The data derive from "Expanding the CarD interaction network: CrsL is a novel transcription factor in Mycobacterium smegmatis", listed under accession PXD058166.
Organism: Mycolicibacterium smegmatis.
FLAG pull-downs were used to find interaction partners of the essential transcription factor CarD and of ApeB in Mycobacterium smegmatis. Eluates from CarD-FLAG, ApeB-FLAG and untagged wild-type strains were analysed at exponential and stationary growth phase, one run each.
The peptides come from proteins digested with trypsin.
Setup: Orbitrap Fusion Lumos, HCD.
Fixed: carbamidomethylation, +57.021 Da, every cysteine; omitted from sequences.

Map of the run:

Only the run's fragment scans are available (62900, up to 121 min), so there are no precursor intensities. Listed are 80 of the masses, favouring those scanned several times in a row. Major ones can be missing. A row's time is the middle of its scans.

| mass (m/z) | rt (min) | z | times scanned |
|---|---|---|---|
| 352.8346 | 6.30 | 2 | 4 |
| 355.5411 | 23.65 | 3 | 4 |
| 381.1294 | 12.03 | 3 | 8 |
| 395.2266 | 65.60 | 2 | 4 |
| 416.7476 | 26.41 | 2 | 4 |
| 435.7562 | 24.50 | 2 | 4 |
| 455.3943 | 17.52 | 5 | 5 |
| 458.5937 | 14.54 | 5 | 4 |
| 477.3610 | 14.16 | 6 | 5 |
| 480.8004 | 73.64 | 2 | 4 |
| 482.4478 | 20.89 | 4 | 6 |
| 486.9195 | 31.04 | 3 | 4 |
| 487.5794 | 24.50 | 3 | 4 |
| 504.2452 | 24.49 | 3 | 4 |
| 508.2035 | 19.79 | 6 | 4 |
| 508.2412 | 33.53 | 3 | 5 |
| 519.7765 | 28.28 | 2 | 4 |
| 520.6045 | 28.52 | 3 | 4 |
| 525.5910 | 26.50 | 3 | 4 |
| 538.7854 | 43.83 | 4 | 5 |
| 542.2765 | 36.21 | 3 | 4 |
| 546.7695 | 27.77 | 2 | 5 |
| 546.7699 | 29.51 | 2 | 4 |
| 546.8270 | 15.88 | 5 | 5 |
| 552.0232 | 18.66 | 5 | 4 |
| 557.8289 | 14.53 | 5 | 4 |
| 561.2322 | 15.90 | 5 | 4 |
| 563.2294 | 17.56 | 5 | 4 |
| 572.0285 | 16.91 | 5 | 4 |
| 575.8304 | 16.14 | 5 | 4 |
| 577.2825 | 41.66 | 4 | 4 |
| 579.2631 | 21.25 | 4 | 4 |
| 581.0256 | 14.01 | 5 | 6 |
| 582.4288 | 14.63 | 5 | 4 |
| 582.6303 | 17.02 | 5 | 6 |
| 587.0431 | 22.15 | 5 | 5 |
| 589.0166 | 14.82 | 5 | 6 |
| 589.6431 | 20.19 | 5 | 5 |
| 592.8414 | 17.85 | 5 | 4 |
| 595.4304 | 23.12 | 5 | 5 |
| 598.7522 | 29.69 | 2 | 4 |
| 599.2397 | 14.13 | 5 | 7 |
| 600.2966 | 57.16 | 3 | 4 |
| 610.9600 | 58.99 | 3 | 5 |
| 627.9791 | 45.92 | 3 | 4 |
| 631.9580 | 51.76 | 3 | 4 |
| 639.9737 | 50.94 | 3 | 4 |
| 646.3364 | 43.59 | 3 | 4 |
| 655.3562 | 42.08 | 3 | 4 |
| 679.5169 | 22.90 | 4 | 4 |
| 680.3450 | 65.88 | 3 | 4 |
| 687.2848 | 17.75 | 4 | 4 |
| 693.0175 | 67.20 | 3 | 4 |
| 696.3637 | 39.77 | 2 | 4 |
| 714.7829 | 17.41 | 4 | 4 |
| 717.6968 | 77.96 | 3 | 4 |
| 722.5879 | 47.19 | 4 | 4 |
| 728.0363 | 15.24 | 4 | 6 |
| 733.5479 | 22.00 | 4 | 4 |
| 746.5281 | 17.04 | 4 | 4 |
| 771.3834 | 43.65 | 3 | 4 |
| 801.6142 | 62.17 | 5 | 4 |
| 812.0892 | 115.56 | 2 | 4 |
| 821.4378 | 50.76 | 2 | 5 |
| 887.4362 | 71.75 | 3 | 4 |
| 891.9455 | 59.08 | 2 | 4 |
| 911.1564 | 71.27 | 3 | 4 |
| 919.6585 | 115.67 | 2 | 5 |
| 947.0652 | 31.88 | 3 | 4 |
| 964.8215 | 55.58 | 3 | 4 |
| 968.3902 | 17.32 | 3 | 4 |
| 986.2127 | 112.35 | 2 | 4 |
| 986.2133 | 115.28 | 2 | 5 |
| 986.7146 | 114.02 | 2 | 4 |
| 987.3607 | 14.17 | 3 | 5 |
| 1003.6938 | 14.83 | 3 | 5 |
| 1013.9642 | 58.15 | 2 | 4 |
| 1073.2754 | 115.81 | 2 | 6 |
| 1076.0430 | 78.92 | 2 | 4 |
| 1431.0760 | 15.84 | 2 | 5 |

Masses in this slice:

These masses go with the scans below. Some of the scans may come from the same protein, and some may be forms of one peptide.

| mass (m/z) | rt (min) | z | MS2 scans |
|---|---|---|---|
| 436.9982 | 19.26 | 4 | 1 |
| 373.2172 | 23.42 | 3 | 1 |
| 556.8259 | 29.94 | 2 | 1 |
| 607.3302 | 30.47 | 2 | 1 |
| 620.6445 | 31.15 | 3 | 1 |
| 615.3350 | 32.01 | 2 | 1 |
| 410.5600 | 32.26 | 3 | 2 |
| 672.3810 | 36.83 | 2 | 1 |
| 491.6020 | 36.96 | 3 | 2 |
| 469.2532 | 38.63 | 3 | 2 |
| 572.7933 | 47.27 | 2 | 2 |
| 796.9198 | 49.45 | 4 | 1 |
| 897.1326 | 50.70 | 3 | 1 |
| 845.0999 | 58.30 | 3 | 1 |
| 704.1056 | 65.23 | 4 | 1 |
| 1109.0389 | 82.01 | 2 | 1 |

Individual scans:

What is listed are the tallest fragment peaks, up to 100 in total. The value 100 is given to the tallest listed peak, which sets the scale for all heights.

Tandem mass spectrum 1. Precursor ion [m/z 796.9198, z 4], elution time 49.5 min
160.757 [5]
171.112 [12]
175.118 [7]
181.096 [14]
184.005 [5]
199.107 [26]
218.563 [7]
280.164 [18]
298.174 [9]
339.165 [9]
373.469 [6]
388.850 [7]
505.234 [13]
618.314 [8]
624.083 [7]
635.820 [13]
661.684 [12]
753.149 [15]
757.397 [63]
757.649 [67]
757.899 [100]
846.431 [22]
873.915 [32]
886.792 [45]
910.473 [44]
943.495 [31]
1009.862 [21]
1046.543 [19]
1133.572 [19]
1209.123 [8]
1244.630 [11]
Peptide call: SAPTVAGLATNTLKLPEYSHSTVEVLNSER
Confidence in the match: 0.90
Ion assignments: [(171.112, "internal VA"), (175.118, "y1+"), (181.096, "internal PT-H2O"), (199.107, "internal PT"), (280.164, "internal PTV-H2O"), (298.174, "internal PTV"), (339.165, "b4-H2O+"), (505.234, "y4+"), (618.314, "y5+"), (635.820, "y11++"), (757.397, "y28++++"), (757.649, "y28++++ isotope"), (757.899, "y28++++ 2nd isotope"), (846.431, "y7+"), (873.915, "y15++"), (886.792, "y24+++"), (910.473, "y25+++"), (943.495, "y26+++"), (1046.543, "y9+"), (1133.572, "y10+"), (1209.123, "y21++"), (1244.630, "y22++")]

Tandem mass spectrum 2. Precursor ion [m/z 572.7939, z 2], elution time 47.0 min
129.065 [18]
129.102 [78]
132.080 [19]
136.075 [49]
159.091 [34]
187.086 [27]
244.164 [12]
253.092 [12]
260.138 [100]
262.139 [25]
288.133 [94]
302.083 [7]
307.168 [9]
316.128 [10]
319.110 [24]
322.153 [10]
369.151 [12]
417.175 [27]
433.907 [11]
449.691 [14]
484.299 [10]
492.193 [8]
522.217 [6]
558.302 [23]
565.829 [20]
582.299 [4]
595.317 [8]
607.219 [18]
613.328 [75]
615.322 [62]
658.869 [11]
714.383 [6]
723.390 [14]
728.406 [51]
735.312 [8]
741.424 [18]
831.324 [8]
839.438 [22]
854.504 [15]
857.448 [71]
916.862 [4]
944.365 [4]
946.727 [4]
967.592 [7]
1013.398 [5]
Peptide call: TWELGPGWAK
Confidence in the match: 0.90
Ion assignments: [(129.102, "y1-H2O+"), (159.091, "W immonium"), (260.138, "a2+"), (288.133, "b2+"), (316.128, "internal WE"), (417.175, "b3+"), (558.302, "y5+"), (615.322, "y6+"), (728.406, "y7+"), (839.438, "y8-H2O+"), (857.448, "y8+")]

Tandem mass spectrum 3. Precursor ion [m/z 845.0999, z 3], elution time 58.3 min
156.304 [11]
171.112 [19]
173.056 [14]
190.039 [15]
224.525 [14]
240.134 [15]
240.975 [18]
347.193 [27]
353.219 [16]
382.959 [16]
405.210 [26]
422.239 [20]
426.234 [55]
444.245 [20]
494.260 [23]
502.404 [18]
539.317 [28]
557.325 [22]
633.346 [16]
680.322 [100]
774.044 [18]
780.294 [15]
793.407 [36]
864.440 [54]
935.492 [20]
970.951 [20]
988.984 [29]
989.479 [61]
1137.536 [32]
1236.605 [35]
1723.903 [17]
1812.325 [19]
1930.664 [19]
Peptide call: GISVSLPSAGGASGGVVDSAALGEFAEK
Confidence in the match: 0.90
Ion assignments: [(171.112, "b2+"), (240.134, "b3-H2O+"), (347.193, "y3+"), (426.234, "b5-H2O+"), (444.245, "b5+"), (494.260, "y4+"), (539.317, "b6-H2O+"), (557.325, "b6+"), (680.322, "y6+"), (793.407, "y7+"), (864.440, "y8+"), (935.492, "y9+"), (988.984, "y22++"), (989.479, "y22++ isotope"), (1137.536, "y11+"), (1236.605, "y12+")]

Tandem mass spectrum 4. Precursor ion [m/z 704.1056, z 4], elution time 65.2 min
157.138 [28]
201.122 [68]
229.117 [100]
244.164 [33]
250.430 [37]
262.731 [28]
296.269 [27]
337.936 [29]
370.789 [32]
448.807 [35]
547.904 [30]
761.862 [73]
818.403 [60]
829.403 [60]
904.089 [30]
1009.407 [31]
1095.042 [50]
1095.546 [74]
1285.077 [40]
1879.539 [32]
Peptide call: DLVPAEPLDEVLADYDTWRNEKPK
Confidence in the match: 0.90
Ion assignments: [(201.122, "a2+"), (229.117, "b2+"), (244.164, "y2+"), (761.862, "y12++"), (818.403, "y13++"), (829.403, "y21+++"), (1095.042, "y18++"), (1095.546, "y18++ isotope")]

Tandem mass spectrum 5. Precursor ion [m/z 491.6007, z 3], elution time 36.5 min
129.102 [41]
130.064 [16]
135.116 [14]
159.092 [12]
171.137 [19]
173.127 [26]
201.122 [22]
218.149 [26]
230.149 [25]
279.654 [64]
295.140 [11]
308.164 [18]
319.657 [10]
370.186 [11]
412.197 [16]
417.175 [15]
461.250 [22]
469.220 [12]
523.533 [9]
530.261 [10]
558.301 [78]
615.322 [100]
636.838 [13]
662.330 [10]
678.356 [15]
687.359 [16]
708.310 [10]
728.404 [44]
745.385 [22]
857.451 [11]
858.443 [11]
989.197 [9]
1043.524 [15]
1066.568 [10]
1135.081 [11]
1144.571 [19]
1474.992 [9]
Compared with scan 2, the neutral mass is about 328.21 Da heavier. Shared peaks include that scan's y5+, y6+, y7+ and y8+. Shifted by that mass: scan 2's b3+ to 745.385 (b6+ here).
Peptide call: VTKTWELGPGWAK
Confidence in the match: 0.99
Ion assignments: [(129.102, "y1-H2O+"), (159.092, "W immonium"), (173.127, "a2+"), (201.122, "b2+"), (218.149, "y2+"), (230.149, "internal TK"), (279.654, "y5++"), (308.164, "y6++"), (412.197, "internal PGWA"), (417.175, "internal TWE"), (461.250, "y4+"), (530.261, "internal TWEL"), (558.301, "y5+"), (615.322, "y6+"), (636.838, "y11++"), (678.356, "y12-H2O++"), (687.359, "y12++"), (728.404, "y7+"), (745.385, "b6+"), (857.451, "y8+"), (1043.524, "y9+"), (1144.571, "y10+")]

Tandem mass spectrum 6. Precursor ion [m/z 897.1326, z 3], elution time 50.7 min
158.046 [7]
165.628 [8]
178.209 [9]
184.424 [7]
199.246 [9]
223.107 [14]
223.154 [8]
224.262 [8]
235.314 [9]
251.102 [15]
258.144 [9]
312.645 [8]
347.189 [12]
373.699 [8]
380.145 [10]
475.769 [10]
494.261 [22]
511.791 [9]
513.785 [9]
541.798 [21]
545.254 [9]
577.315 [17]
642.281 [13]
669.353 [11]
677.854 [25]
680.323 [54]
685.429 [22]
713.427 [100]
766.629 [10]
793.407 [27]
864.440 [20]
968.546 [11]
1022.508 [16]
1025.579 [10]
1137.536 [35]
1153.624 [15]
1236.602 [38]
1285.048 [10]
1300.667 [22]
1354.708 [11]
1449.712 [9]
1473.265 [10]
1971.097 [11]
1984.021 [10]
Compared with scan 3, this peptide measures about 156.10 Da heavier. Shared peaks include scan 3's y3+, y4+, y6+, y7+, y8+, y11+ and y12+. Moved by the same mass: scan 3's b6+ to 713.427 (b7+ here).
Peptide call: RGISVSLPSAGGASGGVVDSAALGEFAEK
Confidence in the match: 0.99
Ion assignments: [(258.144, "y2-H2O+"), (347.189, "y3+"), (475.769, "b10-H2O++"), (494.261, "y4+"), (541.798, "b12++"), (577.315, "b13++"), (677.854, "b16++"), (680.323, "y6+"), (685.429, "a7+"), (713.427, "b7+"), (793.407, "y7+"), (864.440, "y8+"), (968.546, "b10+"), (1022.508, "y10+"), (1025.579, "b11+"), (1137.536, "y11+"), (1153.624, "b13+"), (1236.602, "y12+"), (1354.708, "b16+"), (1449.712, "y15+")]

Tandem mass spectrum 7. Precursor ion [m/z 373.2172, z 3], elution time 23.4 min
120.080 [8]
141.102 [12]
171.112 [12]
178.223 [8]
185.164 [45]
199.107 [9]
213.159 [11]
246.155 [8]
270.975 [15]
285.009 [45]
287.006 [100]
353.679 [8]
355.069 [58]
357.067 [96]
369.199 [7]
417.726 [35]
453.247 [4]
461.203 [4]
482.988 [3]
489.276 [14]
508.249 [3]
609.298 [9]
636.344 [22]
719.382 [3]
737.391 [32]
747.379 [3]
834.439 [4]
Peptide call: LVAPTFDARK
Confidence in the match: 0.99
Ion assignments: [(120.080, "F immonium"), (185.164, "a2+"), (213.159, "b2+"), (369.199, "y6++"), (417.726, "y7++"), (453.247, "y8++"), (461.203, "internal PTFD"), (489.276, "y4+"), (636.344, "y5+"), (719.382, "y6-H2O+"), (737.391, "y6+"), (834.439, "y7+")]

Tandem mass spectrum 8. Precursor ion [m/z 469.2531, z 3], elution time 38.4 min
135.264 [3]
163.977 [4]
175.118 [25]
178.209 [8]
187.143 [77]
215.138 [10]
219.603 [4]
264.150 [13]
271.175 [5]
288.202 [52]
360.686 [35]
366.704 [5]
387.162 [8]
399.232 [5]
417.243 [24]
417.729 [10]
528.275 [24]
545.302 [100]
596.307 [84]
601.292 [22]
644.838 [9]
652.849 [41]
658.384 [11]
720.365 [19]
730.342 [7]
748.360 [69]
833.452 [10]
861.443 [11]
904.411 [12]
Peptide call: TLDRDFIQEIR
Confidence in the match: 0.99
Ion assignments: [(175.118, "y1+"), (187.143, "a2+"), (215.138, "b2+"), (264.150, "y4-H2O++"), (271.175, "y2-NH3+"), (288.202, "y2+"), (387.162, "internal DRD"), (399.232, "y3-H2O+"), (417.243, "y3+"), (528.275, "y4-NH3+"), (545.302, "y4+"), (596.307, "y9++"), (601.292, "b5+"), (652.849, "y10++"), (658.384, "y5+"), (720.365, "a6+"), (730.342, "b6-H2O+"), (748.360, "b6+"), (833.452, "a7+"), (861.443, "b7+")]

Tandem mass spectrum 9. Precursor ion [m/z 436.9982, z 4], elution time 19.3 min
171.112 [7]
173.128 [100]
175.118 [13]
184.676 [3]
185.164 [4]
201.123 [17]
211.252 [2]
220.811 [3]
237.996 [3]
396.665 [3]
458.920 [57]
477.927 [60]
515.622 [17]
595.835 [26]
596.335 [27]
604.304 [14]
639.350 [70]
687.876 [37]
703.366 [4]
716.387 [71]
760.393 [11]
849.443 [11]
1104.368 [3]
Peptide call: TVLGPSGKRPAYITER
Confidence in the match: 0.90
Ion assignments: [(171.112, "internal LG"), (173.128, "a2+"), (175.118, "y1+"), (201.123, "b2+"), (458.920, "y12+++"), (477.927, "y13+++"), (515.622, "y14+++"), (595.835, "y10++"), (596.335, "y10++ isotope"), (639.350, "y11++"), (687.876, "y12++"), (716.387, "y13++"), (849.443, "y7+")]

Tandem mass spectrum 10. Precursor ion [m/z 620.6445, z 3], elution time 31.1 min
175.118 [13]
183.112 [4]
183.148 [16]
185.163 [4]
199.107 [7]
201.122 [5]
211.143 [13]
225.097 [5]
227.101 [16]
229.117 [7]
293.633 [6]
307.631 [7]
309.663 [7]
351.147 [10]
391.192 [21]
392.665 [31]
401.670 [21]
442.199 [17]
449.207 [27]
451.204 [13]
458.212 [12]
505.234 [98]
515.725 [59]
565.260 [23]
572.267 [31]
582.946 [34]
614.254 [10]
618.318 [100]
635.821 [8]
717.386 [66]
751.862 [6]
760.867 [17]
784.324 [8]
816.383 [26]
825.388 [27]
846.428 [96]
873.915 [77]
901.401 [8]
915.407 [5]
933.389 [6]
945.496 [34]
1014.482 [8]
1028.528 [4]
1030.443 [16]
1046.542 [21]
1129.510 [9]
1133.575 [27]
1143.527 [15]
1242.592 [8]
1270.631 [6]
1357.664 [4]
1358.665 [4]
Against scan 1, the neutral mass is about 1324.74 Da lighter. Shared peaks include that scan's y1+, y4+, y5+, y7+, y9+, y10+, y11++ and y15++.
Peptide call: LPEYSHSTVEVLNSER
Confidence in the match: 0.99
Ion assignments: [(175.118, "y1+"), (183.112, "internal TV-H2O"), (183.148, "a2+"), (199.107, "internal PE-CO"), (201.122, "internal TV"), (211.143, "b2+"), (225.097, "internal SH"), (227.101, "internal PE"), (229.117, "internal VE"), (309.663, "y5++"), (391.192, "y3+"), (449.207, "b8-H2O++"), (458.212, "b8++"), (505.234, "y4+"), (572.267, "b10++"), (582.946, "y15+++"), (614.254, "internal PEYSH"), (618.318, "y5+"), (635.821, "y11++"), (717.386, "y6+"), (751.862, "y13-H2O++"), (760.867, "y13++"), (816.383, "y14-H2O++"), (825.388, "y14++"), (846.428, "y7+"), (873.915, "y15++"), (945.496, "y8+"), (1014.482, "b9+"), (1028.528, "y9-H2O+"), (1046.542, "y9+"), (1133.575, "y10+"), (1143.527, "b10+"), (1242.592, "b11+"), (1270.631, "y11+"), (1357.664, "y12+"), (1358.665, "y12+ isotope")]

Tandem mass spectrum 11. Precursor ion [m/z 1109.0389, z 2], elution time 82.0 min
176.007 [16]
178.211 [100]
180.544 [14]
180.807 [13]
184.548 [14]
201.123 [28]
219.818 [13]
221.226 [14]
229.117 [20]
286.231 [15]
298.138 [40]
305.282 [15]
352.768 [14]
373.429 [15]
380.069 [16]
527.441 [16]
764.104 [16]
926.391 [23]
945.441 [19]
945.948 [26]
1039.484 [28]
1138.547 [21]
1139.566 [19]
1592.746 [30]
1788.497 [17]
Peptide call: DLVPAEPLDEVLADYDTWR
Confidence in the match: 0.90
Ion assignments: [(201.123, "a2+"), (229.117, "b2+"), (298.138, "internal PAE"), (926.391, "y7+"), (945.441, "y16++"), (945.948, "y16++ isotope"), (1039.484, "y8+"), (1138.547, "y9+"), (1592.746, "y13+")]

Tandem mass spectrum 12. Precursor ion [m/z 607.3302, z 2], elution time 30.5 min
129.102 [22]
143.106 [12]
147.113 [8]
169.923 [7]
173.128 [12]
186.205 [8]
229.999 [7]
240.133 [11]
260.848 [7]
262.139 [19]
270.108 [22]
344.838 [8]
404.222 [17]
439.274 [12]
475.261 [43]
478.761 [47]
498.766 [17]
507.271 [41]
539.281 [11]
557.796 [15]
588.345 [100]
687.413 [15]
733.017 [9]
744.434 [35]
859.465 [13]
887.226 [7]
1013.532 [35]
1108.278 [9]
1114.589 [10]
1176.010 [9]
Peptide call: VTGPDGVLASAAR
Confidence in the match: 0.99
Ion assignments: [(173.128, "a2+"), (240.133, "b3-H2O+"), (270.108, "internal GPD"), (404.222, "y4+"), (475.261, "y5+"), (478.761, "y10++"), (507.271, "y11++"), (557.796, "y12++"), (588.345, "y6+"), (687.413, "y7+"), (744.434, "y8+"), (859.465, "y9+"), (1013.532, "y11+"), (1114.589, "y12+")]

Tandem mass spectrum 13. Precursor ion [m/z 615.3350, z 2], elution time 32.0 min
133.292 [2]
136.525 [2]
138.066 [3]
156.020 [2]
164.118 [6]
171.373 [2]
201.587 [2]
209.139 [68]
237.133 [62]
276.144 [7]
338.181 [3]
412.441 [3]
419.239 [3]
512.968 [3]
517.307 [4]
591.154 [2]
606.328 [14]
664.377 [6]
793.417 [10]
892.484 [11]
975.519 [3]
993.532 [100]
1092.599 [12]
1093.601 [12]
Peptide call: HVTVEFALGTR
Confidence in the match: 0.99
Ion assignments: [(209.139, "a2+"), (237.133, "b2+"), (338.181, "b3+"), (419.239, "b4-H2O+"), (517.307, "y5+"), (606.328, "p-H2O++"), (664.377, "y6+"), (793.417, "y7+"), (892.484, "y8+"), (975.519, "y9-H2O+"), (993.532, "y9+"), (1092.599, "y10+"), (1093.601, "y10+ isotope")]

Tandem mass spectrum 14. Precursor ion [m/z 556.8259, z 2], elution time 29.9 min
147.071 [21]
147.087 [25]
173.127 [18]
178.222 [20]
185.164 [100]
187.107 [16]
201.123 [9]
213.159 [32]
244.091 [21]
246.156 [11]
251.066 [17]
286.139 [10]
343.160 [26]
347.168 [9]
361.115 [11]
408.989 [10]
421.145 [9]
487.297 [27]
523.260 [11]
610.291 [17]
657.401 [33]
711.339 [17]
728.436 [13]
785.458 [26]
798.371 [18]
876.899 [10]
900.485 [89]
Peptide call: VIDGAVAAVAAR
Confidence in the match: 0.99
Ion assignments: [(185.164, "a2+"), (213.159, "b2+"), (244.091, "internal DGA"), (246.156, "y2+"), (286.139, "internal IDG"), (343.160, "internal DGAV"), (487.297, "y5+"), (657.401, "y7+"), (728.436, "y8+"), (785.458, "y9+"), (900.485, "y10+")]
Probably mixed in: ISISTSGGSFR, 2+, precursor 556.29. Ions: b2+ 201.123, y5+ 523.260, y6+ 610.291, y7+ 711.339, y8+ 798.371

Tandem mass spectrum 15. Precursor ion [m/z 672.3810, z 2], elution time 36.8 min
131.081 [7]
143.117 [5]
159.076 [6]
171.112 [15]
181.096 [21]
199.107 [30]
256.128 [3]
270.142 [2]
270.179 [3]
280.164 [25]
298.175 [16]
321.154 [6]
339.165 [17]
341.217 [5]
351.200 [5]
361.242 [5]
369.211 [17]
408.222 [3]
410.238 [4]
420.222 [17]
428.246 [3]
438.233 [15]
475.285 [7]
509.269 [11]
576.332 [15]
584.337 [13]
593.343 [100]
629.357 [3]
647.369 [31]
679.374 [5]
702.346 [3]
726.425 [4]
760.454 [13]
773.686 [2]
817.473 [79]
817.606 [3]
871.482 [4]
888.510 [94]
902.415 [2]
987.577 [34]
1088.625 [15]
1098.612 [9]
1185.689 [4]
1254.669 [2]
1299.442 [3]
Peptide call: SAPTVAGLATNTLK
Confidence in the match: 0.99
Ion assignments: [(131.081, "a2+"), (143.117, "internal VA-CO"), (159.076, "b2+"), (171.112, "internal VA"), (181.096, "internal PT-H2O"), (199.107, "internal PT"), (256.128, "b3+"), (270.142, "internal APT"), (280.164, "internal PTV-H2O"), (298.175, "internal PTV"), (339.165, "b4-H2O+"), (341.217, "internal VAGL"), (361.242, "y3+"), (369.211, "internal APTV"), (438.233, "b5-H2O+"), (475.285, "y4+"), (509.269, "b6-H2O+"), (576.332, "y5+"), (584.337, "y12-H2O++"), (593.343, "y12++"), (629.357, "y6-H2O+"), (647.369, "y6+"), (679.374, "b8-H2O+"), (760.454, "y7+"), (817.473, "y8+"), (871.482, "y9-NH3+"), (888.510, "y9+"), (987.577, "y10+"), (1088.625, "y11+")]

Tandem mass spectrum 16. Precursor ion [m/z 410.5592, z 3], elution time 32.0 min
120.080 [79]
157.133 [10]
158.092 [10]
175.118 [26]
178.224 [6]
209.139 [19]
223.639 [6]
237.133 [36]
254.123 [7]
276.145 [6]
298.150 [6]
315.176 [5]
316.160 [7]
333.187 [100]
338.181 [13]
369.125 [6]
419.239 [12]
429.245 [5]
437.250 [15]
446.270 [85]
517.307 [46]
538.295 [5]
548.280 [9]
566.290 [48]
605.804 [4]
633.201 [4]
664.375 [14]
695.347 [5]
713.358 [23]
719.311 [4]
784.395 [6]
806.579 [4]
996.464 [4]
Same neutral mass as scan 13, in a different charge state and at about the same time. Recurring here: scan 13's b2+, b3+, y5+ and y6+.
Peptide call: HVTVEFALGTR
Confidence in the match: 0.99
Ion assignments: [(120.080, "F immonium"), (158.092, "y1-NH3+"), (175.118, "y1+"), (209.139, "a2+"), (223.639, "y4++"), (237.133, "b2+"), (315.176, "y3-H2O+"), (316.160, "y3-NH3+"), (333.187, "y3+"), (338.181, "b3+"), (419.239, "b4-H2O+"), (429.245, "y4-NH3+"), (437.250, "b4+"), (446.270, "y4+"), (517.307, "y5+"), (538.295, "y10-NH3++"), (548.280, "b5-H2O+"), (566.290, "b5+"), (664.375, "y6+"), (695.347, "b6-H2O+"), (713.358, "b6+"), (784.395, "b7+")]

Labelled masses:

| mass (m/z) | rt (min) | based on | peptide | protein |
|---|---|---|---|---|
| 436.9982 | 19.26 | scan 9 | TVLGPSGKRPAYITER | Fatty acid synthase (I7GCU8) |
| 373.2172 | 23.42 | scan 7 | LVAPTFDARK | Fatty acid synthase (I7GCU8) |
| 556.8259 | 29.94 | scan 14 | VIDGAVAAVAAR | Fatty acid synthase (I7GCU8) |
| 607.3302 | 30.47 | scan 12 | VTGPDGVLASAAR | Fatty acid synthase (I7GCU8) |
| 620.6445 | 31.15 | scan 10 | LPEYSHSTVEVLNSER | Fatty acid synthase (I7GCU8) |
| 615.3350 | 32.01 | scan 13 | HVTVEFALGTR | Fatty acid synthase (I7GCU8) |
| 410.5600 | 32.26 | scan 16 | HVTVEFALGTR | Fatty acid synthase (I7GCU8) |
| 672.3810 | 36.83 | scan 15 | SAPTVAGLATNTLK | Fatty acid synthase (I7GCU8) |
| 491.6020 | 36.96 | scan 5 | VTKTWELGPGWAK | Fatty acid synthase (I7GCU8) |
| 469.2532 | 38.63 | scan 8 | TLDRDFIQEIR | Fatty acid synthase (I7GCU8) |
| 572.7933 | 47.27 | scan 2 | TWELGPGWAK | Fatty acid synthase (I7GCU8) |
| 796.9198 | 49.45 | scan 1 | SAPTVAGLATNTLKLPEYSHSTVEVLNSER | Fatty acid synthase (I7GCU8) |
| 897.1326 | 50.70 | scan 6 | RGISVSLPSAGGASGGVVDSAALGEFAEK | Fatty acid synthase (I7GCU8) |
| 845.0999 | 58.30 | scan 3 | GISVSLPSAGGASGGVVDSAALGEFAEK | Fatty acid synthase (I7GCU8) |
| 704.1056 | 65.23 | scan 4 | DLVPAEPLDEVLADYDTWRNEKPK | Fatty acid synthase (I7GCU8) |
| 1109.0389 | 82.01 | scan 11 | DLVPAEPLDEVLADYDTWR | Fatty acid synthase (I7GCU8) |

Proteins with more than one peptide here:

- Scans 1, 2, 3, 4, 5, 6, 7, 8, 9, 10, 11, 12, 13, 14, 15 and 16: 15 peptides of Fatty acid synthase (MSMEI_4637, I7GCU8). These scans cover residues 1624-1658, 1707-1736, 1886-1925, 1952-2005 and 2043-2052 of its 3089 residues.